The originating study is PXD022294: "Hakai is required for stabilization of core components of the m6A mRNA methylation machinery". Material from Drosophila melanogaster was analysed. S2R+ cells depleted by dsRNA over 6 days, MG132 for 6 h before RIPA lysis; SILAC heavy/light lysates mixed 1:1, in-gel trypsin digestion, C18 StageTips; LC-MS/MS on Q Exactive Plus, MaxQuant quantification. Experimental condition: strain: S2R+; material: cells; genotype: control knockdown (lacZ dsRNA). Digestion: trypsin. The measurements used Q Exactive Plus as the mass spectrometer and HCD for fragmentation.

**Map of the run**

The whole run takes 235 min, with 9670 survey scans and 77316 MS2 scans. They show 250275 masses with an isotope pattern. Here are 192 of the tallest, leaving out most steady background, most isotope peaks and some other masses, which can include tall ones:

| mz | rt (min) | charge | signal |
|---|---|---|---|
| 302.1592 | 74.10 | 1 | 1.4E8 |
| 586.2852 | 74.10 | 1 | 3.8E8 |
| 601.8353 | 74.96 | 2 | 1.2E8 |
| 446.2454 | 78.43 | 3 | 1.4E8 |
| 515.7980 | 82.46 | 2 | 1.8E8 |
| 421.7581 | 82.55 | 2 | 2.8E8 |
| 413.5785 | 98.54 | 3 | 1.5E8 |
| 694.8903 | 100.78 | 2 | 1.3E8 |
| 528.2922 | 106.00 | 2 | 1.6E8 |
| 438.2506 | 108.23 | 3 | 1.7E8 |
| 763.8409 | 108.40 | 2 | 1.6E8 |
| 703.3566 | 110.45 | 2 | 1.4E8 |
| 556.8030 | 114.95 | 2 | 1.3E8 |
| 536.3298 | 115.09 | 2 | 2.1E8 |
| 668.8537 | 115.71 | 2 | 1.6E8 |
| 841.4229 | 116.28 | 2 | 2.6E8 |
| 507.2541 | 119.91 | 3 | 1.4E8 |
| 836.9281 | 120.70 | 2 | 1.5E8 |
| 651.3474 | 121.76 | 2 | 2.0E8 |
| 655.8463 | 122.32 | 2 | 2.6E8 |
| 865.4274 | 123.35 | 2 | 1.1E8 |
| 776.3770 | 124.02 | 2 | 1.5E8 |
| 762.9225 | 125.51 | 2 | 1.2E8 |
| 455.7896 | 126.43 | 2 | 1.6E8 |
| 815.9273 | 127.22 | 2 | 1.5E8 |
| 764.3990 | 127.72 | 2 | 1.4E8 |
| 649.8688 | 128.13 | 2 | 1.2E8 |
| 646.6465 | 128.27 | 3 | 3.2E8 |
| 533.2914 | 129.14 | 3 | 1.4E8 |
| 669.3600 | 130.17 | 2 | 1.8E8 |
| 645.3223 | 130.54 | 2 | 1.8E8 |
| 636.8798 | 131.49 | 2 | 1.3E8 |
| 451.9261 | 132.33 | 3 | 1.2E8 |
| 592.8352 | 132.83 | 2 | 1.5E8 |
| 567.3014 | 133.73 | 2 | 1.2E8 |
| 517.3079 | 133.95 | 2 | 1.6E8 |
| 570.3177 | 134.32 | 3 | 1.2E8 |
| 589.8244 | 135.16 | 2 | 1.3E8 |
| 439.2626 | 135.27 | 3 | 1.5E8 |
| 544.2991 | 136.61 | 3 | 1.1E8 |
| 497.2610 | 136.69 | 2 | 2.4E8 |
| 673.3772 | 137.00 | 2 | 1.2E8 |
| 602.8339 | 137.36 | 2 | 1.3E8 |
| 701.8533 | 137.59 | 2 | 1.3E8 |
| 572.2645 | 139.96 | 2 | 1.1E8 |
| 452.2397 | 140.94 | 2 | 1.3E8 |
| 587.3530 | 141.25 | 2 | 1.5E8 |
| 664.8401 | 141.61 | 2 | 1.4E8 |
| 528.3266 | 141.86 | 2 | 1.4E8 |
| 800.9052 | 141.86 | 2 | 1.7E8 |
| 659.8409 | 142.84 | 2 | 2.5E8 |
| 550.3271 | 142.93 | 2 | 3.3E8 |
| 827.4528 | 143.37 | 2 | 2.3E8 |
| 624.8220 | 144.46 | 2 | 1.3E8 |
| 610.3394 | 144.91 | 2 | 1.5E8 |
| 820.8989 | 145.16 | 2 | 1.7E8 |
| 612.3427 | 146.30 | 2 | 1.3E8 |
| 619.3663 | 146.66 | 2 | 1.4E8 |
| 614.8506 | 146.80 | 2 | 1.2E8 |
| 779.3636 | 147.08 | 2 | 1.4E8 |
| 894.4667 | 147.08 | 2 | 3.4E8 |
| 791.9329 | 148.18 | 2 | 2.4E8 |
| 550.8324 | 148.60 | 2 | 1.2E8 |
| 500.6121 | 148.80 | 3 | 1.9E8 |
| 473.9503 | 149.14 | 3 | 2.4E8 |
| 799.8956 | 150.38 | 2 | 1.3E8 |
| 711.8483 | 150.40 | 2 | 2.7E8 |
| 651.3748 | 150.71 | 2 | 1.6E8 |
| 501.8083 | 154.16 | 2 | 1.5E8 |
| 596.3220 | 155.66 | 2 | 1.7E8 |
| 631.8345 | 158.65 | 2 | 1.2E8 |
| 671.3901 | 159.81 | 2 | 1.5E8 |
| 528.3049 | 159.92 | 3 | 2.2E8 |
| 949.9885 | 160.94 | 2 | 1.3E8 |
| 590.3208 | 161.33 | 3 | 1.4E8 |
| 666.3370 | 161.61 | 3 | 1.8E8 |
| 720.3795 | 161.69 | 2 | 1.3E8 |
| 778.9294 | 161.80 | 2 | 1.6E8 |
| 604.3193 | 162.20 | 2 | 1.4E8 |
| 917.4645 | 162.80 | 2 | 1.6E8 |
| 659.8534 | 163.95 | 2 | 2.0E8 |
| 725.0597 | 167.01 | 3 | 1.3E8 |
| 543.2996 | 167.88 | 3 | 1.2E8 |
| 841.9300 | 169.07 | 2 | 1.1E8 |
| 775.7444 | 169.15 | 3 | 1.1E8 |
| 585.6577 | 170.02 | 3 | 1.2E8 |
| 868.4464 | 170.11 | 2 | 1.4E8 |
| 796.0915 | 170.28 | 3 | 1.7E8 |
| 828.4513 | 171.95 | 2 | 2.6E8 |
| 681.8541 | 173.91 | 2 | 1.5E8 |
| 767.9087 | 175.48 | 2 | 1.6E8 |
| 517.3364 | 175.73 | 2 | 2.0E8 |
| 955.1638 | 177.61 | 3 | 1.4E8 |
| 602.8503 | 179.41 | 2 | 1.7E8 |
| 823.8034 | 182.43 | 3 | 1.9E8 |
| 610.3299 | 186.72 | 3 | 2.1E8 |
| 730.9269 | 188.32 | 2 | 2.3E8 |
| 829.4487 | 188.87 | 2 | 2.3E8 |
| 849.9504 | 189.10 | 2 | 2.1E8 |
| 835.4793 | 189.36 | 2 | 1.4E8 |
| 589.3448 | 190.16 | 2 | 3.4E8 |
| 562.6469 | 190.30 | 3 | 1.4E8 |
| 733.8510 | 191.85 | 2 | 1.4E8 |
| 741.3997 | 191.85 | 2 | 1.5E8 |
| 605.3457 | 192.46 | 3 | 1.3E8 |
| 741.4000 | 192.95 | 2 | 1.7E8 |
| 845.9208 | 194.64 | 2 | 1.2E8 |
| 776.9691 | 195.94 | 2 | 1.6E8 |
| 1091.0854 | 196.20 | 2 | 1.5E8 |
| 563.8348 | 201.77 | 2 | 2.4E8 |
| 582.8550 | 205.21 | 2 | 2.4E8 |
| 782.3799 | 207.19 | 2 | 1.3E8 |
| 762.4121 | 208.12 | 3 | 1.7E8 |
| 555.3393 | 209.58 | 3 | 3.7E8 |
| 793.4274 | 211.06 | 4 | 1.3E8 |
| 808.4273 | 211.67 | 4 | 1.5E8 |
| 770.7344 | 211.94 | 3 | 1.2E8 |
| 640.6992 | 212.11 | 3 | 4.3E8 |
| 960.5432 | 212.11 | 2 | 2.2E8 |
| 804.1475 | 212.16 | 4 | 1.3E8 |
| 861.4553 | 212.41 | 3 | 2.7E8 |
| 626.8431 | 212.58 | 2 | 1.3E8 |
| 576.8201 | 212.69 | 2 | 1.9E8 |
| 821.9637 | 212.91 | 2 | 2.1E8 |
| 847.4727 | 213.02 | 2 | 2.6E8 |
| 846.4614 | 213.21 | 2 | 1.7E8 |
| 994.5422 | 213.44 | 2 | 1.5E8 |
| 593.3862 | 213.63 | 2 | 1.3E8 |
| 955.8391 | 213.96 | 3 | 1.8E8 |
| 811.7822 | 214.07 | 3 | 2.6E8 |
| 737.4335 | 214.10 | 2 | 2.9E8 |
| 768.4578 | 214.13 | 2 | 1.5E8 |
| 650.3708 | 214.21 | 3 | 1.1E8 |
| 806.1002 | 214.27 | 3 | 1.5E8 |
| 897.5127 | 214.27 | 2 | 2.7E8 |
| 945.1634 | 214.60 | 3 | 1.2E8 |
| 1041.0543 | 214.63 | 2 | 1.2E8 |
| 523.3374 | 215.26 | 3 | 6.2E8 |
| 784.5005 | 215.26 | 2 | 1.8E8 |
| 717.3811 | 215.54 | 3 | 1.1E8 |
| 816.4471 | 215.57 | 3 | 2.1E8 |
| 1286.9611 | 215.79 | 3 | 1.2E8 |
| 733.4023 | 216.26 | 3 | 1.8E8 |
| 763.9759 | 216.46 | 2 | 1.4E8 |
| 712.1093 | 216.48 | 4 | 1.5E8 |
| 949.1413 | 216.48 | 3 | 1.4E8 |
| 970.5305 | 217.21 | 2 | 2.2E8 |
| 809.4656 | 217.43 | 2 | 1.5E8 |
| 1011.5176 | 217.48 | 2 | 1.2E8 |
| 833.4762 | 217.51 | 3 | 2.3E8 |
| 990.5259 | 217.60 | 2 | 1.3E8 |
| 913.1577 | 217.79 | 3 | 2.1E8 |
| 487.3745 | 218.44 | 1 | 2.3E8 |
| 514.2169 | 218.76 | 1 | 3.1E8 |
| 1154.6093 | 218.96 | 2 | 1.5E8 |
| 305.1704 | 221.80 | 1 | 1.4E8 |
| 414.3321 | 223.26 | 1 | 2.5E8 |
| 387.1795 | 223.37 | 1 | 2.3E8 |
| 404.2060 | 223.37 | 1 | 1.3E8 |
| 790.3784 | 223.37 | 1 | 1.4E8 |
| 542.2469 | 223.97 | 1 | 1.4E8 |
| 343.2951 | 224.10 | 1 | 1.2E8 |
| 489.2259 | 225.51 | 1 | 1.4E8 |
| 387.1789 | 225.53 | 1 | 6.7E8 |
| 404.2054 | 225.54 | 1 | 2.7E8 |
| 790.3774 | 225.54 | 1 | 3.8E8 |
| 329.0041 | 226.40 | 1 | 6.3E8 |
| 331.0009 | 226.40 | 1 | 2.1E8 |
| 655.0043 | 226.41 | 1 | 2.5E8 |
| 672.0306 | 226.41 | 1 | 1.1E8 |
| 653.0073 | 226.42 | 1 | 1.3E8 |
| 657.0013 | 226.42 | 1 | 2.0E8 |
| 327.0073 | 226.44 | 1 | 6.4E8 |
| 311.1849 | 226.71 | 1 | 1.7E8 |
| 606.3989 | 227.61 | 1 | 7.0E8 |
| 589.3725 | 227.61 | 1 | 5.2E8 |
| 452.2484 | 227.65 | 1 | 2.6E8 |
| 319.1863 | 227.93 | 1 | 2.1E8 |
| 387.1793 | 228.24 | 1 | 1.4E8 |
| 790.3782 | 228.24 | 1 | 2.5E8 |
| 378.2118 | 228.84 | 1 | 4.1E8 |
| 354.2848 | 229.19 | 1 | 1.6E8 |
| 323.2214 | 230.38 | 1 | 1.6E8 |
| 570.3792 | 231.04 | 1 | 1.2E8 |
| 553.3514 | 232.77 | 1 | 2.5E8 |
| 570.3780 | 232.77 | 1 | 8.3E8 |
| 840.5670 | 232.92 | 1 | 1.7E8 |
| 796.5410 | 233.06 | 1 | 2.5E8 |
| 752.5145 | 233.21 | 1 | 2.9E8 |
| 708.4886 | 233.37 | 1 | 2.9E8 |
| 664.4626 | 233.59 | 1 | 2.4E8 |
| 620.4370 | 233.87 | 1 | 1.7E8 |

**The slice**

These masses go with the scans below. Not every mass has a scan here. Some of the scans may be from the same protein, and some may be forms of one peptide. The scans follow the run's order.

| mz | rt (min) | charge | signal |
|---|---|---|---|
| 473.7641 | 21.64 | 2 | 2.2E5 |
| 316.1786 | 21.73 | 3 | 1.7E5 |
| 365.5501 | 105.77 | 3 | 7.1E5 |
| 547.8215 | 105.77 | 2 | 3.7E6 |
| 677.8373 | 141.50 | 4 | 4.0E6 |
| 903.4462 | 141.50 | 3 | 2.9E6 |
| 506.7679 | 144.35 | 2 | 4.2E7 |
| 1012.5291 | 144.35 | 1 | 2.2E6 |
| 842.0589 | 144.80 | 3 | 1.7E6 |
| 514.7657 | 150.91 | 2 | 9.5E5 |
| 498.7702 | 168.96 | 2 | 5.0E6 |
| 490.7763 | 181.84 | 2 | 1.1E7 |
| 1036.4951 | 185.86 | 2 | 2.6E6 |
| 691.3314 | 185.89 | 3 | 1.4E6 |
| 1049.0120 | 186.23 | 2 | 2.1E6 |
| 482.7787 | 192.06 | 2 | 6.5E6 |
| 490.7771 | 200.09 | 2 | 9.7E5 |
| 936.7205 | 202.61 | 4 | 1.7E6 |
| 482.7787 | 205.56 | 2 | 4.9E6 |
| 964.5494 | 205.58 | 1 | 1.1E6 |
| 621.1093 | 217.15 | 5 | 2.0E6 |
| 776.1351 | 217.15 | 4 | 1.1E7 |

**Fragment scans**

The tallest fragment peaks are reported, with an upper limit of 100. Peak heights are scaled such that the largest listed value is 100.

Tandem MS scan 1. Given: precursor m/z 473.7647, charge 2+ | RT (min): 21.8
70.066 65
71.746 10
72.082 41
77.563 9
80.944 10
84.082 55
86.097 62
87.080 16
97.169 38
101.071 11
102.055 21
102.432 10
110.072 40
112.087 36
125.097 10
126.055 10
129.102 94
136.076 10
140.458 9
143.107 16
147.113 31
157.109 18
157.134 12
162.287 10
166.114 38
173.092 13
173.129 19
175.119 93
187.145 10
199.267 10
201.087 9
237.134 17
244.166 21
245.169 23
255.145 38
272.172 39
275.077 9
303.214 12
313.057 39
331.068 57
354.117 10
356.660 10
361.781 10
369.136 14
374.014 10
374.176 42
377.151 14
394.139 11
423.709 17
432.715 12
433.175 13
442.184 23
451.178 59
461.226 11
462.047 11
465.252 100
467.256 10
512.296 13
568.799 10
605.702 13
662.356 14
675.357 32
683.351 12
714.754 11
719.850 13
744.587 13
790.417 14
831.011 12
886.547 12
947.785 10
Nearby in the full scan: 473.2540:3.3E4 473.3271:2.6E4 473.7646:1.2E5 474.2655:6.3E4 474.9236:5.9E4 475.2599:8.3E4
Top hit: RQQVYPR
Confidence in the match: 0.98
Alternatives: none in contention
From: Exportin-1 (emb, Q9TVM2)
Matched peaks: 175.119 [y1] | 272.172 [y2] | 662.356 [y5] | 790.417 [y6] | 512.296 [b4] | 675.357 [b5] | 157.109 [y1-H2O] | 255.145 [y2-NH3] | 465.252 [precursor-NH3²⁺] | 70.066 [imm. P] | 72.082 [imm. V] | 101.071 [imm. Q] | 112.087 [imm. R-NH3] | 136.076 [imm. Y]

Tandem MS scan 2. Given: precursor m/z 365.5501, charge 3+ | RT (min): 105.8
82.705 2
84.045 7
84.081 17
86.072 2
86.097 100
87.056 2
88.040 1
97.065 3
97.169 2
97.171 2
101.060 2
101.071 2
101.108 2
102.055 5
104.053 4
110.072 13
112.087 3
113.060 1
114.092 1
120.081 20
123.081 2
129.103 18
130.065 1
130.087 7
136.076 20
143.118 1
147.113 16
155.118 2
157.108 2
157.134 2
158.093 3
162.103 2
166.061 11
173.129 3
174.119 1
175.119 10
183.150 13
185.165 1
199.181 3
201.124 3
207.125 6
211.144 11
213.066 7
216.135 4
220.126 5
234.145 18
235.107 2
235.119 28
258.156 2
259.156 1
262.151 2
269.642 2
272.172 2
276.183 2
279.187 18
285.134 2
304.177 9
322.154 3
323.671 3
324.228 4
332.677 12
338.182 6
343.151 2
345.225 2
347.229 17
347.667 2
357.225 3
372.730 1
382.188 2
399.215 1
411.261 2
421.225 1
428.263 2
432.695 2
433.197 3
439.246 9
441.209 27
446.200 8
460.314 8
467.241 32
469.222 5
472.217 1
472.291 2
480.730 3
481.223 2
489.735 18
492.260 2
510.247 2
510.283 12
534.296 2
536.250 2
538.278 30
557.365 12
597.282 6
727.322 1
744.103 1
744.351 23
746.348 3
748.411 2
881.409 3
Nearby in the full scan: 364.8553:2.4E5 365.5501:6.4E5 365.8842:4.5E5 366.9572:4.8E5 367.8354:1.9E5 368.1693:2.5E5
Top hit: RFYAPILSK
Confidence in the match: 0.99
Alternatives: none in contention
From: Exportin-1 (emb, Q9TVM2)
Matched peaks: 147.113 [y1] | 234.145 [y2] | 347.229 [y3] | 174.119 [y3²⁺] | 460.314 [y4] | 557.365 [y5] | 279.187 [y5²⁺] | 304.177 [b2] | 467.241 [b3] | 538.278 [b4] | 269.642 [b4²⁺] | 748.411 [b6] | 129.103 [y1-H2O] | 130.087 [y1-NH3] | 216.135 [y2-H2O] | 276.183 [a2] | 439.246 [a3] | 510.283 [a4] | 173.129 [internal LS-CO] | 201.124 [internal LS] | 235.107 [internal YA] | 324.228 [internal PIL] | 411.261 [internal PILS] | 84.081 [imm. K-NH3] | 86.097 [imm. L/I] | 101.108 [imm. K] | 112.087 [imm. R-NH3] | 120.081 [imm. F] | 136.076 [imm. Y]
Probably mixed in: LPHFQMYR, charge 3, m/z 364.52; its peaks: 175.119 [y1] | 211.144 [b2] | 338.182 [y2] | 469.222 [y3] | 597.282 [y4] | 744.351 [y5] | 881.409 [y6]

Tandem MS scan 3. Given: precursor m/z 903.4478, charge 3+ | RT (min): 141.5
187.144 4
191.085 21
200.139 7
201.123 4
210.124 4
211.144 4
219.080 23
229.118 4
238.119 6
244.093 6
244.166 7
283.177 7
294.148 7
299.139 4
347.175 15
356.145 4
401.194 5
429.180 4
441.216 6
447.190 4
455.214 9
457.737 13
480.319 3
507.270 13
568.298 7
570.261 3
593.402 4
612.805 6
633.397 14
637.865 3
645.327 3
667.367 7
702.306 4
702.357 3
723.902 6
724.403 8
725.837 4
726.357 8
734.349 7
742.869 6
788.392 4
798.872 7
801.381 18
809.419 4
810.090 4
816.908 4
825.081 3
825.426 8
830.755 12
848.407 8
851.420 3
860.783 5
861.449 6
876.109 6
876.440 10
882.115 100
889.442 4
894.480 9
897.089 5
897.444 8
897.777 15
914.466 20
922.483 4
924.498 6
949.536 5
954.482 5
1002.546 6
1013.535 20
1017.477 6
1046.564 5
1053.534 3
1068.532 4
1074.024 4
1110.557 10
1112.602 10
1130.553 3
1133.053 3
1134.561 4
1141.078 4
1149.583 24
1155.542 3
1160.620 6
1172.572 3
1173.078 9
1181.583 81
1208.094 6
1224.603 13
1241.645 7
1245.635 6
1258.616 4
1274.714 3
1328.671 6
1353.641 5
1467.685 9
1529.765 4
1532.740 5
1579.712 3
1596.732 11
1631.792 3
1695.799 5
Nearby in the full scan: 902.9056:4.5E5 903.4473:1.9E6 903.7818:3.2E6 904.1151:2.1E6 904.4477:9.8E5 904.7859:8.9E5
Top hit: M(+15.99)AKPEEVLVVENENGEVVREFM(+15.99)K
Confidence in the match: 0.99
Alternatives: none in contention
From: Exportin-1 (emb, Q9TVM2)
Matched peaks: 294.148 [y2] | 441.216 [y3] | 570.261 [y4] | 726.357 [y5] | 825.426 [y6] | 924.498 [y7] | 1053.534 [y8] | 1110.557 [y9] | 1224.603 [y10] | 612.805 [y10²⁺] | 1353.641 [y11] | 1467.685 [y12] | 734.349 [y12²⁺] | 1596.732 [y13] | 798.872 [y13²⁺] | 1695.799 [y14] | 848.407 [y14²⁺] | 954.482 [y16²⁺] | 1068.532 [y18²⁺] | 1133.053 [y19²⁺] | 1181.583 [y20²⁺] | 1245.635 [y21²⁺] | 830.755 [y21³⁺] | 219.080 [b2] | 347.175 [b3] | 702.306 [b6] | 801.381 [b7] | 401.194 [b7²⁺] | 914.466 [b8] | 457.737 [b8²⁺] | 1013.535 [b9] | 507.270 [b9²⁺] | 1112.602 [b10] | 1241.645 [b11] | 742.869 [b13²⁺] | 1134.561 [b20²⁺] | 1208.094 [b21²⁺] | 1046.564 [y9-CH4SO] | 725.837 [y12-NH3²⁺] | 1532.740 [y13-CH4SO] | 1579.712 [y13-NH3] | 1631.792 [y14-CH4SO] | 922.483 [y16-CH4SO²⁺] | 1149.583 [y20-CH4SO²⁺] | 1172.572 [y20-H2O²⁺] | 1173.078 [y20-NH3²⁺] | 283.177 [b3-CH4SO] | 949.536 [b9-CH4SO] | 191.085 [a2] | 882.115 [precursor-CH4SO³⁺] | 897.444 [precursor-H2O³⁺] | 897.777 [precursor-NH3³⁺] | 200.139 [internal AK] | 201.123 [internal EV-CO] | 229.118 [internal EV] | 244.093 [internal EN] | 356.145 [internal PEE] | 455.214 [internal PEEV] | 568.298 [internal PEEVL] | 667.367 [internal PEEVLV]

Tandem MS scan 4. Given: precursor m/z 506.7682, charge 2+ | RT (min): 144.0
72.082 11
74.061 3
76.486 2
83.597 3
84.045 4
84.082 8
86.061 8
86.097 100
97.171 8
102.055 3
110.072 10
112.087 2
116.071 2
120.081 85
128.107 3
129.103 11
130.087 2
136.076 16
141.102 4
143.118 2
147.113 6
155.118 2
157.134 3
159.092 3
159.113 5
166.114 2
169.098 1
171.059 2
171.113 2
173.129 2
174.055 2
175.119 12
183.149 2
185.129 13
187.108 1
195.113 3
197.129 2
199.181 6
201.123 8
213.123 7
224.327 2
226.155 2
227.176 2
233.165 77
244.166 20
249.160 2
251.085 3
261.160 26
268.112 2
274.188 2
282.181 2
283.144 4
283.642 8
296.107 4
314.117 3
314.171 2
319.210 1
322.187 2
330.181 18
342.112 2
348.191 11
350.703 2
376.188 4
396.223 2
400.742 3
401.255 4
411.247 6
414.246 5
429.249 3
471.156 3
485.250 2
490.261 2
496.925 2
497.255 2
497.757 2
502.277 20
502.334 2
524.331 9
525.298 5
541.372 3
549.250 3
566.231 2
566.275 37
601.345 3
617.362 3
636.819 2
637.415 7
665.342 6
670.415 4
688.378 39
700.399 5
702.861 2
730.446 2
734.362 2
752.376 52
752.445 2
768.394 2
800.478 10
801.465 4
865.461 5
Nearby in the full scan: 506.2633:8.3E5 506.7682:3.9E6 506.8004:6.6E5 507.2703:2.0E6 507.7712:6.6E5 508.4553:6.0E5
Top hit: FLSVPM(+15.99)FR
Confidence in the match: 0.99
Alternatives: none in contention
From: Exportin-1 (emb, Q9TVM2)
Matched peaks: 175.119 [y1] | 322.187 [y2] | 566.275 [y4] | 283.642 [y4²⁺] | 665.342 [y5] | 752.376 [y6] | 865.461 [y7] | 261.160 [b2] | 348.191 [b3] | 502.277 [y4-CH4SO] | 549.250 [y4-NH3] | 601.345 [y5-CH4SO] | 688.378 [y6-CH4SO] | 734.362 [y6-H2O] | 801.465 [y7-CH4SO] | 330.181 [b3-H2O] | 429.249 [b4-H2O] | 233.165 [a2] | 159.113 [internal SV-CO] | 169.098 [internal SV-H2O] | 173.129 [internal LS-CO] | 187.108 [internal SV] | 197.129 [internal VP] | 201.123 [internal LS] | 72.082 [imm. V] | 86.097 [imm. L/I] | 112.087 [imm. R-NH3] | 120.081 [imm. F]

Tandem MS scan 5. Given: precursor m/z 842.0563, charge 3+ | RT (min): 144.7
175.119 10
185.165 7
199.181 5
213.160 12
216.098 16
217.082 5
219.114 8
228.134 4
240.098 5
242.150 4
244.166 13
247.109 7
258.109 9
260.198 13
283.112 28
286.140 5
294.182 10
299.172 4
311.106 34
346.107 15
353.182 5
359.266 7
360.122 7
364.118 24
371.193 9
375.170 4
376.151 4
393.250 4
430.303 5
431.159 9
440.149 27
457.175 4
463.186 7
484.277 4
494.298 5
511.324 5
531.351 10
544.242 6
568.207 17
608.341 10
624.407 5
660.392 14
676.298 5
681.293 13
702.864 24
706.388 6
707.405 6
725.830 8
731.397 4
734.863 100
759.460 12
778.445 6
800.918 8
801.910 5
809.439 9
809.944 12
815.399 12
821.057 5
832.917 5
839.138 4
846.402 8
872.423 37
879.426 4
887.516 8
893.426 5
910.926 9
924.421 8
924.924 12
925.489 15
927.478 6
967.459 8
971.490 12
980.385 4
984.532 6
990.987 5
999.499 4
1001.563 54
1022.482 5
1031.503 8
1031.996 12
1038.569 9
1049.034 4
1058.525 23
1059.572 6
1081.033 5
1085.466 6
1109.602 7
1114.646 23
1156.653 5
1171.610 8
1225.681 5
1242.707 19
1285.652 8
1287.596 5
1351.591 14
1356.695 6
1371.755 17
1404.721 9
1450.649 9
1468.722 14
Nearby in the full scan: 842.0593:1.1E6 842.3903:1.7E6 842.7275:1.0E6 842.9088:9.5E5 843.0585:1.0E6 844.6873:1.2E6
Top hit: DTM(+15.99)VQLEQIVGQNM(+31.99)NMNHVFK
Confidence in the match: 0.45
Alternatives: DTM(+15.99)VQLEQIVGQNMNM(+31.99)NHVFK (confidence 0.40)
From: Exportin-1 (emb, Q9TVM2)
Matched peaks for the first candidate: 294.182 [y2] | 393.250 [y3] | 1351.591 [y11] | 676.298 [y11²⁺] | 1450.649 [y12] | 725.830 [y12²⁺] | 846.402 [y14²⁺] | 910.926 [y15²⁺] | 967.459 [y16²⁺] | 1031.503 [y17²⁺] | 1081.033 [y18²⁺] | 217.082 [b2] | 364.118 [b3] | 463.186 [b4] | 1022.482 [y17-H2O²⁺] | 346.107 [b3-H2O] | 1031.996 [y17²⁺ 13C]

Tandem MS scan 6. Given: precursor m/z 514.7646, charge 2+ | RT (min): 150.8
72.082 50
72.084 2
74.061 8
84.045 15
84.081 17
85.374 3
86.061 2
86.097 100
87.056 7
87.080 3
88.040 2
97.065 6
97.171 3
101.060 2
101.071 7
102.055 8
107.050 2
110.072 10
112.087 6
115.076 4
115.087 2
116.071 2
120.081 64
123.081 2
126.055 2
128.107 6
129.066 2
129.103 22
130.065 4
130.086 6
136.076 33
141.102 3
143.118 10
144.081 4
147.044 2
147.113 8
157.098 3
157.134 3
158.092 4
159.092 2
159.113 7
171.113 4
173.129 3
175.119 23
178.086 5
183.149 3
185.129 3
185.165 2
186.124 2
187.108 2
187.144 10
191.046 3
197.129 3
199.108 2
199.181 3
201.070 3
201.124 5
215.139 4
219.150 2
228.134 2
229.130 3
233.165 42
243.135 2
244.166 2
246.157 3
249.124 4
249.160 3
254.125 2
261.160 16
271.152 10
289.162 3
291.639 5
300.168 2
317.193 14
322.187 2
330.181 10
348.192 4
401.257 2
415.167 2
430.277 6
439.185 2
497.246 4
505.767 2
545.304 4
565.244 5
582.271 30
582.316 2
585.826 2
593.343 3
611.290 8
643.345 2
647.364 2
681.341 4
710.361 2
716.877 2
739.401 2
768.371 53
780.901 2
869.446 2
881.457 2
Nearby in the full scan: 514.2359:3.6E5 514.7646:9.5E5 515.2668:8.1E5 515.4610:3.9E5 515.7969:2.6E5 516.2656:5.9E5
Against scan 4, the neutral mass is about 15.99 Da heavier. Recurring here: that scan's b2, b3, y1 and y2. Moved by the same mass, divided by the ion's charge: that scan's y4 to 582.271, y4²⁺ to 291.639, y5 to 681.341, y6 to 768.371, y7 to 881.457.
Top hit: FLSVPM(+31.99)FR
Confidence in the match: 0.90
Alternatives: none in contention
From: Exportin-1 (emb, Q9TVM2)
Matched peaks: 175.119 [y1] | 322.187 [y2] | 582.271 [y4] | 291.639 [y4²⁺] | 681.341 [y5] | 768.371 [y6] | 881.457 [y7] | 261.160 [b2] | 348.192 [b3] | 158.092 [y1-NH3] | 565.244 [y4-NH3] | 330.181 [b3-H2O] | 233.165 [a2] | 159.113 [internal SV-CO] | 173.129 [internal LS-CO] | 187.108 [internal SV] | 197.129 [internal VP] | 201.124 [internal LS] | 72.082 [imm. V] | 86.097 [imm. L/I] | 112.087 [imm. R-NH3] | 120.081 [imm. F]

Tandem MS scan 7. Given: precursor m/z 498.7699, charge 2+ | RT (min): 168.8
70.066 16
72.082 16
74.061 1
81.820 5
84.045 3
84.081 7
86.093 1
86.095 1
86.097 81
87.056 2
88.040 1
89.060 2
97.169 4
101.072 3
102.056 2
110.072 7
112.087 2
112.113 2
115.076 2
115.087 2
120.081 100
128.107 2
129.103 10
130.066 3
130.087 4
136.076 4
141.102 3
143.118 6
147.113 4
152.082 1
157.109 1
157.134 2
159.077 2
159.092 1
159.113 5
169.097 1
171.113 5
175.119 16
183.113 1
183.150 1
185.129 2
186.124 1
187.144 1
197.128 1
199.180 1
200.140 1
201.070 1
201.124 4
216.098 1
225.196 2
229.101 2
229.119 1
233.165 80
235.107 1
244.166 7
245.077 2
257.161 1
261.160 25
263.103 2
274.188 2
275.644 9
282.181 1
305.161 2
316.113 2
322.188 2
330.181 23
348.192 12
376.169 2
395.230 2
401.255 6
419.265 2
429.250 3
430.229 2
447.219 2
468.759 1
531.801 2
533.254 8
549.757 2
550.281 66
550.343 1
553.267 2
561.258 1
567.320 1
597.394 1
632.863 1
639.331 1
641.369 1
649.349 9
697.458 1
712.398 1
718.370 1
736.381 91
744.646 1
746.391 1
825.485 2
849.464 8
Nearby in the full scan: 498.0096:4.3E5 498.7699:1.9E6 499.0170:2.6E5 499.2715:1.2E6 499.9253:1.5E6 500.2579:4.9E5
Against scan 4, the neutral mass is about 16.00 Da lighter. The peaks in common include that scan's b2, b3, y1 and y2. Moved by the same mass, divided by the ion's charge: scan 4's y4 to 550.281, y4²⁺ to 275.644, y5 to 649.349, y6 to 736.381, y7 to 849.464.
Top hit: FLSVPMFR
Confidence in the match: 0.99
Alternatives: none in contention
From: Exportin-1 (emb, Q9TVM2)
Matched peaks: 175.119 [y1] | 322.188 [y2] | 550.281 [y4] | 275.644 [y4²⁺] | 649.349 [y5] | 736.381 [y6] | 849.464 [y7] | 261.160 [b2] | 348.192 [b3] | 157.109 [y1-H2O] | 305.161 [y2-NH3] | 533.254 [y4-NH3] | 718.370 [y6-H2O] | 330.181 [b3-H2O] | 429.250 [b4-H2O] | 233.165 [a2] | 183.113 [internal LS-H2O] | 197.128 [internal VP] | 201.124 [internal LS] | 229.101 [internal PM] | 376.169 [internal PMF] | 70.066 [imm. P] | 72.082 [imm. V] | 86.097 [imm. L/I] | 112.087 [imm. R-NH3] | 120.081 [imm. F]
Probably mixed in: AVLAFVTFK, charge 2, m/z 498.30; its peaks: 147.113 [y1] | 171.113 [b2] | 395.230 [y3] | 641.369 [y5] | 712.398 [y6] | 825.485 [y7]

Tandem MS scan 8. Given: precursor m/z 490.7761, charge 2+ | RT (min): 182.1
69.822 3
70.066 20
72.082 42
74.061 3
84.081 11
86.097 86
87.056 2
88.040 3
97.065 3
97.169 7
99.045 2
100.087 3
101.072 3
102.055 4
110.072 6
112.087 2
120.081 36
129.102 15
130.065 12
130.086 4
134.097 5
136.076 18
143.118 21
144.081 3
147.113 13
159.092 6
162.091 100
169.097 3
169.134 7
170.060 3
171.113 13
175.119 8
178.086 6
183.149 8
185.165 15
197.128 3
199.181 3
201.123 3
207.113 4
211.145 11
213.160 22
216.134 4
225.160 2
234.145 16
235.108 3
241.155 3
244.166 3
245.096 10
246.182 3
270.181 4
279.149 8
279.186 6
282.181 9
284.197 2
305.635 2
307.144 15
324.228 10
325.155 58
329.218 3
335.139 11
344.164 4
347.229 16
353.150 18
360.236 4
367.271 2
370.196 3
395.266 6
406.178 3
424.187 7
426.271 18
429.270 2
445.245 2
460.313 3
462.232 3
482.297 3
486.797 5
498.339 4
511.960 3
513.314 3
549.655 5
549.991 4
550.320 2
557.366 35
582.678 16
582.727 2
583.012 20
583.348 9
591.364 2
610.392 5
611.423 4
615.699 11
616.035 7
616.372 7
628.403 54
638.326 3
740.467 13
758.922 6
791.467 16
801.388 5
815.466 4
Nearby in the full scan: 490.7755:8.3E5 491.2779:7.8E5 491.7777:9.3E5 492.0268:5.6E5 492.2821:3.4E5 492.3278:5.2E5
Compared with scan 2, the neutral mass is about 114.09 Da lighter. The peaks in common include that scan's y1, y2, y3, y4, y5 and y5²⁺. Moved by the same mass: that scan's b3 to 353.150 (b2 here), b4 to 424.187 (b3 here).
Top hit: (+42.01)-FYAPILSK
Confidence in the match: 0.75
Alternatives: none in contention
From: Exportin-1 (emb, Q9TVM2), if the peptide is right
Matched peaks: 147.113 [y1] | 234.145 [y2] | 347.229 [y3] | 460.313 [y4] | 557.366 [y5] | 279.186 [y5²⁺] | 628.403 [y6] | 791.467 [y7] | 353.150 [b2] | 424.187 [b3] | 129.102 [y1-H2O] | 130.086 [y1-NH3] | 216.134 [y2-H2O] | 329.218 [y3-H2O] | 270.181 [y5-H2O²⁺] | 610.392 [y6-H2O] | 335.139 [b2-H2O] | 406.178 [b3-H2O] | 162.091 [a1] | 325.155 [a2] | 169.097 [internal AP] | 183.149 [internal PI-CO] | 201.123 [internal LS] | 207.113 [internal YA-CO] | 211.145 [internal PI] | 235.108 [internal YA] | 282.181 [internal API] | 324.228 [internal PIL] | 395.266 [internal APIL] | 445.245 [internal YAPI] | 70.066 [imm. P] | 84.081 [imm. K-NH3] | 86.097 [imm. L/I] | 120.081 [imm. F] | 136.076 [imm. Y]

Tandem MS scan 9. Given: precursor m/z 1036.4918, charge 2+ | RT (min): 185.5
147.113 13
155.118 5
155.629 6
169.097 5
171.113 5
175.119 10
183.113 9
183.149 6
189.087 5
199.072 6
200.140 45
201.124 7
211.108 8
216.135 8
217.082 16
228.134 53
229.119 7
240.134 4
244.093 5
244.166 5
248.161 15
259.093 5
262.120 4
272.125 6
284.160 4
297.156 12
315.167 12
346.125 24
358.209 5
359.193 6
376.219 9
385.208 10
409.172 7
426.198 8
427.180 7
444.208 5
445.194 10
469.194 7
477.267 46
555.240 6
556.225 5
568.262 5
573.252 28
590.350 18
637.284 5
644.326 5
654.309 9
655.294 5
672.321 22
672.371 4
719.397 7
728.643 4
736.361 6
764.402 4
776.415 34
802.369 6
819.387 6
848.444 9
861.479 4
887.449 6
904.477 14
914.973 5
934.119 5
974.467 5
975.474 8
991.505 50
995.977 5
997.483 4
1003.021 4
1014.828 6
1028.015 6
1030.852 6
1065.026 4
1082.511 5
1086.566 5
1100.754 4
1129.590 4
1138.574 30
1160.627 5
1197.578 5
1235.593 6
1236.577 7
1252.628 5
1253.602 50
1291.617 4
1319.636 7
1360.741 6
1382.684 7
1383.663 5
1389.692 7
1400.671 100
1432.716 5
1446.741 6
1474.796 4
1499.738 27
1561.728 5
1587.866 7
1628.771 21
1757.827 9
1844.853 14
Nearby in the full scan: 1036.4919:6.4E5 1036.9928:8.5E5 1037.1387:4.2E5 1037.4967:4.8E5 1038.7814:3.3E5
Top hit: NLSEEVFDFSQGQ(+0.98)ITQTK
Confidence in the match: 0.99
Alternatives: none in contention
From: Exportin-1 (emb, Q9TVM2)
Matched peaks: 147.113 [y1] | 248.161 [y2] | 376.219 [y3] | 477.267 [y4] | 590.350 [y5] | 719.397 [y6] | 776.415 [y7] | 904.477 [y8] | 991.505 [y9] | 1138.574 [y10] | 1253.602 [y11] | 1400.671 [y12] | 1499.738 [y13] | 1628.771 [y14] | 1757.827 [y15] | 1844.853 [y16] | 228.134 [b2] | 315.167 [b3] | 444.208 [b4] | 573.252 [b5] | 672.321 [b6] | 819.387 [b7] | 358.209 [y3-H2O] | 359.193 [y3-NH3] | 887.449 [y8-NH3] | 1235.593 [y11-H2O] | 1236.577 [y11-NH3] | 211.108 [b2-NH3] | 297.156 [b3-H2O] | 426.198 [b4-H2O] | 427.180 [b4-NH3] | 555.240 [b5-H2O] | 556.225 [b5-NH3] | 654.309 [b6-H2O] | 655.294 [b6-NH3] | 802.369 [b7-NH3] | 200.140 [a2] | 644.326 [a6] | 183.113 [internal LS-H2O] | 189.087 [internal SE-CO] | 199.072 [internal SE-H2O] | 201.124 [internal LS] | 217.082 [internal SE] | 229.119 [internal EV] | 259.093 [internal EE] | 346.125 [internal SEE] | 445.194 [internal SEEV]

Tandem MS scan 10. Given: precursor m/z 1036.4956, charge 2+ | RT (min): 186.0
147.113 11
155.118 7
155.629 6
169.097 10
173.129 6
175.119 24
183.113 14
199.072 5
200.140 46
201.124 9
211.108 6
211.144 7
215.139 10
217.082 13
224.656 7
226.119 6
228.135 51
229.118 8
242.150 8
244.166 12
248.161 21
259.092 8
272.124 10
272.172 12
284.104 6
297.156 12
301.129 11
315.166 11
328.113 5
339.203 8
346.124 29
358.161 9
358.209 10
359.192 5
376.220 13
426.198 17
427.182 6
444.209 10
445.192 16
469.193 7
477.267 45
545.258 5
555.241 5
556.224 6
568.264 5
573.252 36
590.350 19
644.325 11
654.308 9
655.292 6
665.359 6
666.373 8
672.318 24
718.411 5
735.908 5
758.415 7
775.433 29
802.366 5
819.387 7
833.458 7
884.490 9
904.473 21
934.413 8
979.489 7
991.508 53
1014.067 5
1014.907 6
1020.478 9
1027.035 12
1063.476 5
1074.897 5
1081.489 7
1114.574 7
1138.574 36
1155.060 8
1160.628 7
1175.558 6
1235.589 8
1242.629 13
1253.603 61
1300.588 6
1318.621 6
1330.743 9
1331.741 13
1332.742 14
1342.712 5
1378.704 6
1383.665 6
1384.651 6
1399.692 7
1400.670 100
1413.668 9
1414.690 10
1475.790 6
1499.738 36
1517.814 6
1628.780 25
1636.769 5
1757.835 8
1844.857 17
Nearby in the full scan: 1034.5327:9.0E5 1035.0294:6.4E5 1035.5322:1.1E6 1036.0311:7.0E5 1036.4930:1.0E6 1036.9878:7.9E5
The same precursor as scan 9 and at about the same time. A modification may sit on another residue here, which would move the fragments between the two sites. Recurring here: that scan's y9, y10, y11, y12, y13, y14, y15 and y16.
Top hit: NLSEEVFDFSQ(+0.98)GQITQTK
Confidence in the match: 0.99
Alternatives: none in contention
From: Exportin-1 (emb, Q9TVM2)
Matched peaks: 147.113 [y1] | 248.161 [y2] | 376.220 [y3] | 477.267 [y4] | 590.350 [y5] | 718.411 [y6] | 775.433 [y7] | 904.473 [y8] | 991.508 [y9] | 1138.574 [y10] | 1253.603 [y11] | 1400.670 [y12] | 1499.738 [y13] | 1628.780 [y14] | 1757.835 [y15] | 1844.857 [y16] | 228.135 [b2] | 315.166 [b3] | 444.209 [b4] | 573.252 [b5] | 672.318 [b6] | 819.387 [b7] | 934.413 [b8] | 1081.489 [b9] | 358.209 [y3-H2O] | 359.192 [y3-NH3] | 1235.589 [y11-H2O] | 211.108 [b2-NH3] | 297.156 [b3-H2O] | 426.198 [b4-H2O] | 427.182 [b4-NH3] | 555.241 [b5-H2O] | 556.224 [b5-NH3] | 654.308 [b6-H2O] | 655.292 [b6-NH3] | 802.366 [b7-NH3] | 1063.476 [b9-H2O] | 200.140 [a2] | 545.258 [a5] | 644.325 [a6] | 173.129 [internal LS-CO] | 183.113 [internal LS-H2O] | 199.072 [internal SE-H2O] | 201.124 [internal LS] | 215.139 [internal IT] | 217.082 [internal SE] | 229.118 [internal EV] | 242.150 [internal QI] | 259.092 [internal EE] | 328.113 [internal SEE-H2O] | 346.124 [internal SEE] | 358.161 [internal EEV] | 445.192 [internal SEEV]

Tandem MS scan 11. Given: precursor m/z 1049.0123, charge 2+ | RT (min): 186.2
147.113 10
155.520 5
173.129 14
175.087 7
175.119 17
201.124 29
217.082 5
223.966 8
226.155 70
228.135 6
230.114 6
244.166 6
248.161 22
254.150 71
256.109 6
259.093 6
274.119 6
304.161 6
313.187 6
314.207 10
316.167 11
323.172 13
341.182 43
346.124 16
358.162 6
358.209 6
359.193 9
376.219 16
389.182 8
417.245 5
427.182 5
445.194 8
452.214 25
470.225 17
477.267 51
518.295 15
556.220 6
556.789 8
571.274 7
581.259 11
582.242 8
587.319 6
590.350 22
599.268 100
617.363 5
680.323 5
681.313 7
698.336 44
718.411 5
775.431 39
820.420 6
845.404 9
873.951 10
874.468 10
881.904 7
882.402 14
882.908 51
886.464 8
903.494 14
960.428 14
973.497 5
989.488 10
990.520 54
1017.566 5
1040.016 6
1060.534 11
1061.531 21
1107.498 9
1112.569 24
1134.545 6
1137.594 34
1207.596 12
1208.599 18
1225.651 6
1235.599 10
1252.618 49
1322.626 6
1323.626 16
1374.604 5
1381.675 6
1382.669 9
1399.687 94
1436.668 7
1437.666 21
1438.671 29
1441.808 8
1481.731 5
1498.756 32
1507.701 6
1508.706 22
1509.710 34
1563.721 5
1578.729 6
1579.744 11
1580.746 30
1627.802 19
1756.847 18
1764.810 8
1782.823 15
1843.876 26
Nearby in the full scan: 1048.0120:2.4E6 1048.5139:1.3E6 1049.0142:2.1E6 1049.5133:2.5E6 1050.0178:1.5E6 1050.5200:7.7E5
Compared with scan 10, the neutral mass is about 25.03 Da heavier. The peaks in common include that scan's y1, y2, y3, y4, y5, y6 and y7.
Top hit: (+26.02)-NLSEEVFDFSQGQITQTK
Confidence in the match: 0.60
Alternatives: none in contention
From: Exportin-1 (emb, Q9TVM2), if the peptide is right
Matched peaks: 147.113 [y1] | 248.161 [y2] | 376.219 [y3] | 477.267 [y4] | 590.350 [y5] | 718.411 [y6] | 775.431 [y7] | 903.494 [y8] | 990.520 [y9] | 1137.594 [y10] | 1252.618 [y11] | 1399.687 [y12] | 1498.756 [y13] | 1627.802 [y14] | 1756.847 [y15] | 1843.876 [y16] | 254.150 [b2] | 341.182 [b3] | 470.225 [b4] | 599.268 [b5] | 698.336 [b6] | 845.404 [b7] | 960.428 [b8] | 1107.498 [b9] | 358.209 [y3-H2O] | 359.193 [y3-NH3] | 886.464 [y8-NH3] | 973.497 [y9-NH3] | 1235.599 [y11-NH3] | 1381.675 [y12-H2O] | 1382.669 [y12-NH3] | 1481.731 [y13-NH3] | 323.172 [b3-H2O] | 452.214 [b4-H2O] | 581.259 [b5-H2O] | 582.242 [b5-NH3] | 680.323 [b6-H2O] | 681.313 [b6-NH3] | 226.155 [a2] | 313.187 [a3] | 571.274 [a5] | 1040.016 [precursor-H2O²⁺] | 173.129 [internal LS-CO] | 201.124 [internal LS] | 217.082 [internal SE] | 230.114 [internal TQ] | 259.093 [internal EE] | 346.124 [internal SEE] | 358.162 [internal EEV] | 445.194 [internal SEEV]

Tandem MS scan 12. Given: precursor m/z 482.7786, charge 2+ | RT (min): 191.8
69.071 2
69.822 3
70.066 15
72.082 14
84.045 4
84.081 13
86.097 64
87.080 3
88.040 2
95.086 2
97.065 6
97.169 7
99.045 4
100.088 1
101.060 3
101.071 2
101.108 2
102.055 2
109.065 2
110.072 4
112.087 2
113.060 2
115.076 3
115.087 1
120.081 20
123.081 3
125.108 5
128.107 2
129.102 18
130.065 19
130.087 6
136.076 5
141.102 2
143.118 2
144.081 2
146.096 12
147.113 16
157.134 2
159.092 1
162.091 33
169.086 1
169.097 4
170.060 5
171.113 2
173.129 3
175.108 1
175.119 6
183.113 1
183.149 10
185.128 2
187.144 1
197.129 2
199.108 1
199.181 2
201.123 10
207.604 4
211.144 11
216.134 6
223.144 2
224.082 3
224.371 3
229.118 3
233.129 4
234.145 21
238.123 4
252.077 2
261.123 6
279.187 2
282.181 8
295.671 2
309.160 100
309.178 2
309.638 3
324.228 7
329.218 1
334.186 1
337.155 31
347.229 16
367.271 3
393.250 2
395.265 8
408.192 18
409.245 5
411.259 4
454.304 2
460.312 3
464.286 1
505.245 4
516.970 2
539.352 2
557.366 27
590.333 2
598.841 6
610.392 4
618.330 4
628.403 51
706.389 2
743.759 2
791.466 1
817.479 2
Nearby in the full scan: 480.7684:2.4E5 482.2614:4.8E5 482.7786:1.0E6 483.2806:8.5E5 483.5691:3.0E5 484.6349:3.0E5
Against scan 2, this peptide measures about 130.09 Da lighter. Recurring here: scan 2's y1, y2, y3, y4, y5 and y5²⁺. Shifted by that mass: scan 2's b3 to 337.155 (b2 here), b4 to 408.192 (b3 here), b6 to 618.330 (b5 here).
Top hit: (+26.02)-FYAPILSK
Confidence in the match: 0.80
Alternatives: none in contention
From: Exportin-1 (emb, Q9TVM2), if the peptide is right
Matched peaks: 147.113 [y1] | 234.145 [y2] | 347.229 [y3] | 460.312 [y4] | 557.366 [y5] | 279.187 [y5²⁺] | 628.403 [y6] | 791.466 [y7] | 337.155 [b2] | 408.192 [b3] | 505.245 [b4] | 618.330 [b5] | 129.102 [y1-H2O] | 130.087 [y1-NH3] | 216.134 [y2-H2O] | 329.218 [y3-H2O] | 539.352 [y5-H2O] | 610.392 [y6-H2O] | 146.096 [a1] | 309.160 [a2] | 590.333 [a5] | 141.102 [internal AP-CO] | 169.097 [internal AP] | 173.129 [internal LS-CO] | 183.113 [internal LS-H2O] | 183.149 [internal PI-CO] | 201.123 [internal LS] | 211.144 [internal PI] | 282.181 [internal API] | 324.228 [internal PIL] | 395.265 [internal APIL] | 411.259 [internal PILS] | 70.066 [imm. P] | 84.081 [imm. K-NH3] | 86.097 [imm. L/I] | 101.108 [imm. K] | 120.081 [imm. F] | 136.076 [imm. Y]

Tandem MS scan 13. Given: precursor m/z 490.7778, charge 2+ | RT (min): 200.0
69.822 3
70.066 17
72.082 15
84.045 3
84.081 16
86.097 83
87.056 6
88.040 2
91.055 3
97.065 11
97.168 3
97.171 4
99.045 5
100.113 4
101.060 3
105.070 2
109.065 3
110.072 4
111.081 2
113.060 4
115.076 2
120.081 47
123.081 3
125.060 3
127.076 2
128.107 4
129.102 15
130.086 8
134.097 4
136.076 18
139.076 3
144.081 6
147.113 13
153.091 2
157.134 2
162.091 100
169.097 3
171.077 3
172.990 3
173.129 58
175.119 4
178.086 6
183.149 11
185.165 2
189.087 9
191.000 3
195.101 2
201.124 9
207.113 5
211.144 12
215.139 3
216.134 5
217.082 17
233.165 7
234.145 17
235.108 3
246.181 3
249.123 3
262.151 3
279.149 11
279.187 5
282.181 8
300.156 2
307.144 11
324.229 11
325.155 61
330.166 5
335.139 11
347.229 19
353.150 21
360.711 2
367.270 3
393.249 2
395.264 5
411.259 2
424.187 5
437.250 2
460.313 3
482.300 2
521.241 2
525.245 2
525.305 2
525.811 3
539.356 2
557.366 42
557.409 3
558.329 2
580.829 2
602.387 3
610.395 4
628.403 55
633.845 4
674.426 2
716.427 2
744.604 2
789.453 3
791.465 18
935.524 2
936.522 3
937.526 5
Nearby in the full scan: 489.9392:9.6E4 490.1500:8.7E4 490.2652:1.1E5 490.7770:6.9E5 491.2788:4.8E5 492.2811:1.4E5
Against scan 2, this peptide measures about 114.09 Da lighter. Recurring here: scan 2's y1, y2, y3, y4, y5 and y5²⁺. Shifted by that mass: scan 2's b3 to 353.150 (b2 here), b4 to 424.187 (b3 here).
Top hit: (+42.01)-FYAPILSK
Confidence in the match: 0.80
Alternatives: none in contention
From: Exportin-1 (emb, Q9TVM2), if the peptide is right
Matched peaks: 147.113 [y1] | 234.145 [y2] | 347.229 [y3] | 460.313 [y4] | 557.366 [y5] | 279.187 [y5²⁺] | 628.403 [y6] | 791.465 [y7] | 353.150 [b2] | 424.187 [b3] | 521.241 [b4] | 129.102 [y1-H2O] | 130.086 [y1-NH3] | 216.134 [y2-H2O] | 539.356 [y5-H2O] | 610.395 [y6-H2O] | 335.139 [b2-H2O] | 162.091 [a1] | 325.155 [a2] | 169.097 [internal AP] | 173.129 [internal LS-CO] | 183.149 [internal PI-CO] | 201.124 [internal LS] | 207.113 [internal YA-CO] | 211.144 [internal PI] | 235.108 [internal YA] | 282.181 [internal API] | 324.229 [internal PIL] | 395.264 [internal APIL] | 411.259 [internal PILS] | 70.066 [imm. P] | 84.081 [imm. K-NH3] | 86.097 [imm. L/I] | 120.081 [imm. F] | 136.076 [imm. Y]

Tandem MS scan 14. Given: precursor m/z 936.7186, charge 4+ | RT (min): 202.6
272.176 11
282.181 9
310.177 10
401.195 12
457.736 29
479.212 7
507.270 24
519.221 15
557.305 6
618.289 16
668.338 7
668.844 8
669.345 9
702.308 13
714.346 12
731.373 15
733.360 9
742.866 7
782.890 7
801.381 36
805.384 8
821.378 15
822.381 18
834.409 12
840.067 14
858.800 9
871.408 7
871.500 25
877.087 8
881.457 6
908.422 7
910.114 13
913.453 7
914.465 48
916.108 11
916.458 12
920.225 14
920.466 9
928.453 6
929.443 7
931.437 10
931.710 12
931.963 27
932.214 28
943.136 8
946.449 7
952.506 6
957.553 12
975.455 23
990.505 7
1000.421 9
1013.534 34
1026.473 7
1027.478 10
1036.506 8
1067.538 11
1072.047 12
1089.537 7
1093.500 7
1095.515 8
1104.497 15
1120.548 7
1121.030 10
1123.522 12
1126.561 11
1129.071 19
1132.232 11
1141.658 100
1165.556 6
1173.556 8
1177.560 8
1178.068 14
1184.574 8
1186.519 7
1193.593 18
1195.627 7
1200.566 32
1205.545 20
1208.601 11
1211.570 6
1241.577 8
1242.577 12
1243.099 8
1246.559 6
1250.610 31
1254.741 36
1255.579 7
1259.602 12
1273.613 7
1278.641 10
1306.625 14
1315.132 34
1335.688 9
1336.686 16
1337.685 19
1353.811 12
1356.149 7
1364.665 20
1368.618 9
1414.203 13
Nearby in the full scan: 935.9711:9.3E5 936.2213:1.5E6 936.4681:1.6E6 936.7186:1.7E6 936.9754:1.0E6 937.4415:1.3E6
Top hit: M(+15.99)AKPEEVLVVENENGEVVREFMKDTNSINLYK isolated at M+3
Confidence in the match: 0.85
Alternatives: none in contention
From: Exportin-1 (emb, Q9TVM2)
Matched peaks: 310.177 [y2] | 952.506 [y8] | 1067.538 [y9] | 1195.627 [y10] | 1072.047 [y18²⁺] | 1129.071 [y19²⁺] | 1193.593 [y20²⁺] | 1250.610 [y21²⁺] | 1315.132 [y22²⁺] | 877.087 [y22³⁺] | 1364.665 [y23²⁺] | 910.114 [y23³⁺] | 1414.203 [y24²⁺] | 943.136 [y24³⁺] | 1132.232 [y29³⁺] | 702.308 [b6] | 801.381 [b7] | 401.195 [b7²⁺] | 914.465 [b8] | 457.736 [b8²⁺] | 1013.534 [b9] | 507.270 [b9²⁺] | 742.866 [b13²⁺] | 1273.613 [b22²⁺] | 920.466 [y15-H2O²⁺] | 1120.548 [y19-NH3²⁺] | 1184.574 [y20-H2O²⁺] | 1306.625 [y22-NH3²⁺] | 1356.149 [y23-NH3²⁺] | 669.345 [b12-H2O²⁺] | 931.710 [precursor-NH3⁴⁺] | 931.963 [precursor-NH3⁴⁺ 13C] | 932.214 [precursor-NH3⁴⁺ 13C2]

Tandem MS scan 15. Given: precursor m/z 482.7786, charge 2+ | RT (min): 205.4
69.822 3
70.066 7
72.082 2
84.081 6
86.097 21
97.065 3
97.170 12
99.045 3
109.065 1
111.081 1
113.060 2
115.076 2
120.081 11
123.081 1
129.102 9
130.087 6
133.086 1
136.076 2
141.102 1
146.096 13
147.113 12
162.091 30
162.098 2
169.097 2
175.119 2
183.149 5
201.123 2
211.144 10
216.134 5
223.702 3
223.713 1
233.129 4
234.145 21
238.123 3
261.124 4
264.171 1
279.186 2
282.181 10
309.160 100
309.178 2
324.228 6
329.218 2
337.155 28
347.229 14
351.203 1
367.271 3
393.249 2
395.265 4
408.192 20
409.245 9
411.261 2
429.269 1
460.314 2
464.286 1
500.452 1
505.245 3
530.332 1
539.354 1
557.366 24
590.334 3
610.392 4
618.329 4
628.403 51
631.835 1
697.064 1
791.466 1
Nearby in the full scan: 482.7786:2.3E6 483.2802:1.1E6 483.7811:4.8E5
Compared with scan 2, the neutral mass is about 130.09 Da lighter. The peaks in common include that scan's y1, y2, y3, y4, y5 and y5²⁺. Moved by the same mass: that scan's b3 to 337.155 (b2 here), b4 to 408.192 (b3 here), b6 to 618.329 (b5 here).
Top hit: (+26.02)-FYAPILSK
Confidence in the match: 0.85
Alternatives: none in contention
From: Exportin-1 (emb, Q9TVM2)
Matched peaks: 147.113 [y1] | 234.145 [y2] | 347.229 [y3] | 460.314 [y4] | 557.366 [y5] | 279.186 [y5²⁺] | 628.403 [y6] | 791.466 [y7] | 337.155 [b2] | 408.192 [b3] | 505.245 [b4] | 618.329 [b5] | 129.102 [y1-H2O] | 130.087 [y1-NH3] | 216.134 [y2-H2O] | 329.218 [y3-H2O] | 539.354 [y5-H2O] | 610.392 [y6-H2O] | 146.096 [a1] | 309.160 [a2] | 590.334 [a5] | 141.102 [internal AP-CO] | 169.097 [internal AP] | 183.149 [internal PI-CO] | 201.123 [internal LS] | 211.144 [internal PI] | 282.181 [internal API] | 324.228 [internal PIL] | 395.265 [internal APIL] | 411.261 [internal PILS] | 70.066 [imm. P] | 84.081 [imm. K-NH3] | 86.097 [imm. L/I] | 120.081 [imm. F] | 136.076 [imm. Y]

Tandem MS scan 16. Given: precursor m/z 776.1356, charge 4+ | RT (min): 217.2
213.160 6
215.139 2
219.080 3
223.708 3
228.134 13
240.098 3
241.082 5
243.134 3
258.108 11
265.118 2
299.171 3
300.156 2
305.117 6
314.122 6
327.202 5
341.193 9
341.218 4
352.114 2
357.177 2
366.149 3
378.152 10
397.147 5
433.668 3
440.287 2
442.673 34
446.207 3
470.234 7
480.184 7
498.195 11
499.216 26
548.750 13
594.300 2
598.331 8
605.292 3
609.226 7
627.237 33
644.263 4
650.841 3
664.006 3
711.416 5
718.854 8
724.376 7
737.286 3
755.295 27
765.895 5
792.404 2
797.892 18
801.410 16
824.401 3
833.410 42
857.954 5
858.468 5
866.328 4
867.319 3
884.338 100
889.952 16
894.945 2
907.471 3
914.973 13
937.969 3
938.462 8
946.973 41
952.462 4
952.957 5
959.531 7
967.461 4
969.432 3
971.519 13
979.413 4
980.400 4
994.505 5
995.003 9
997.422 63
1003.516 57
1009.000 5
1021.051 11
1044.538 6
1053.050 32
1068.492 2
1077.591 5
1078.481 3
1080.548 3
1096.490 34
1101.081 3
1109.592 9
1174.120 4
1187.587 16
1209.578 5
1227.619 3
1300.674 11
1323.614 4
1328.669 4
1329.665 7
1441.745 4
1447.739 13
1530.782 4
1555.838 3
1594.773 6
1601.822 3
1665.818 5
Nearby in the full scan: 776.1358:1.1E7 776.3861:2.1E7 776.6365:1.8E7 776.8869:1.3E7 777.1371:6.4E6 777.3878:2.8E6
Top hit: HGSDTEQELVLNLAM(+15.99)FLC(+125.05)TFLKEHGK
Confidence in the match: 0.99
Alternatives: none in contention
From: Exportin-1 (emb, Q9TVM2)
Matched peaks: 341.193 [y3] | 470.234 [y4] | 598.331 [y5] | 711.416 [y6] | 959.531 [y8] | 1187.587 [y9] | 594.300 [y9²⁺] | 1300.674 [y10] | 650.841 [y10²⁺] | 1447.739 [y11] | 724.376 [y11²⁺] | 1594.773 [y12] | 797.892 [y12²⁺] | 1665.818 [y13] | 833.410 [y13²⁺] | 889.952 [y14²⁺] | 946.973 [y15²⁺] | 1003.516 [y16²⁺] | 1053.050 [y17²⁺] | 1109.592 [y18²⁺] | 1174.120 [y19²⁺] | 397.147 [b4] | 498.195 [b5] | 627.237 [b6] | 314.122 [b6²⁺] | 755.295 [b7] | 378.152 [b7²⁺] | 884.338 [b8] | 442.673 [b8²⁺] | 997.422 [b9] | 499.216 [b9²⁺] | 1096.490 [b10] | 548.750 [b10²⁺] | 1209.578 [b11] | 605.292 [b11²⁺] | 1323.614 [b12] | 718.854 [b13²⁺] | 1530.782 [y12-CH4SO] | 765.895 [y12-CH4SO²⁺] | 1601.822 [y13-CH4SO] | 801.410 [y13-CH4SO²⁺] | 824.401 [y13-H2O²⁺] | 857.954 [y14-CH4SO²⁺] | 914.973 [y15-CH4SO²⁺] | 937.969 [y15-H2O²⁺] | 938.462 [y15-NH3²⁺] | 971.519 [y16-CH4SO²⁺] | 994.505 [y16-H2O²⁺] | 995.003 [y16-NH3²⁺] | 1021.051 [y17-CH4SO²⁺] | 1044.538 [y17-NH3²⁺] | 1077.591 [y18-CH4SO²⁺] | 1101.081 [y18-NH3²⁺] | 480.184 [b5-H2O] | 609.226 [b6-H2O] | 305.117 [b6-H2O²⁺] | 737.286 [b7-H2O] | 866.328 [b8-H2O] | 867.319 [b8-NH3] | 433.668 [b8-H2O²⁺] | 979.413 [b9-H2O] | 980.400 [b9-NH3] | 1078.481 [b10-H2O] | 969.432 [a9] | 1068.492 [a10] | 213.160 [internal LV] | 215.139 [internal EL-CO] | 219.080 [internal AM(+15.99)] | 228.134 [internal LN] | 240.098 [internal EQ-H2O] | 243.134 [internal EL] | 258.108 [internal EQ] | 299.171 [internal NLA] | 327.202 [internal VLN] | 341.218 [internal LNL] | 366.149 [internal AM(+15.99)F] | 440.287 [internal LVLN] | 446.207 [internal NLAM(+15.99)]

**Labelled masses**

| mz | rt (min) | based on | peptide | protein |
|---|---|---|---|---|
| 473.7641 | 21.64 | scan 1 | RQQVYPR | emb |
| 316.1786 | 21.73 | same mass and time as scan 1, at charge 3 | RQQVYPR | emb |
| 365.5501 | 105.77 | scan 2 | RFYAPILSK | emb |
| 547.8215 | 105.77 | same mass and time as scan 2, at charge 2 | RFYAPILSK | emb |
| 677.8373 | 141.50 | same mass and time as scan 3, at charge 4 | M(+15.99)AKPEEVLVVENENGEVVREFM(+15.99)K | emb |
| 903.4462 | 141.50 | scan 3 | M(+15.99)AKPEEVLVVENENGEVVREFM(+15.99)K | emb |
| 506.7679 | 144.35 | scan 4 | FLSVPM(+15.99)FR | emb |
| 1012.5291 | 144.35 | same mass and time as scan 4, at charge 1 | FLSVPM(+15.99)FR | emb |
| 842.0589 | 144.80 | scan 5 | DTM(+15.99)VQLEQIVGQNM(+31.99)NMNHVFK (site uncertain) | emb |
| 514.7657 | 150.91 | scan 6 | FLSVPM(+31.99)FR | emb |
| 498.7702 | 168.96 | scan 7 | FLSVPMFR | emb |
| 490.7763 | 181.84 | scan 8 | (+42.01)-FYAPILSK (uncertain) | emb, if the peptide is right |
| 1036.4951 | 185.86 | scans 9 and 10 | NLSEEVFDFSQ(+0.98)GQITQTK | emb |
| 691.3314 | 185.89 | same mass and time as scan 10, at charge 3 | NLSEEVFDFSQ(+0.98)GQITQTK | emb |
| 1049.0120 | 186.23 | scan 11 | (+26.02)-NLSEEVFDFSQGQITQTK (uncertain) | emb, if the peptide is right |
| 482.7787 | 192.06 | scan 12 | (+26.02)-FYAPILSK (uncertain) | emb, if the peptide is right |
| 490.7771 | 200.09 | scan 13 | (+42.01)-FYAPILSK (uncertain) | emb, if the peptide is right |
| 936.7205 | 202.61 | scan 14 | M(+15.99)AKPEEVLVVENENGEVVREFMKDTNSINLYK isolated at M+3 | emb |
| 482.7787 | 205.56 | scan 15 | (+26.02)-FYAPILSK | emb |
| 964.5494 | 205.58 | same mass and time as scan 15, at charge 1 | (+26.02)-FYAPILSK | emb |
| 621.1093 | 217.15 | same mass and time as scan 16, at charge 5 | HGSDTEQELVLNLAM(+15.99)FLC(+125.05)TFLKEHGK | emb |
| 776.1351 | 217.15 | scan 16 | HGSDTEQELVLNLAM(+15.99)FLC(+125.05)TFLKEHGK | emb |

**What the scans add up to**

- Scans 1, 2, 3, 4, 5, 6, 7, 9, 10, 14, 15 and 16: 9 peptides of Exportin-1 (emb, Q9TVM2). These scans cover residues 170-187, 251-258, 286-332, 391-397, 399-407 and 416-447 of its 1063 residues. Scans 8, 11, 12 and 13 may belong here too.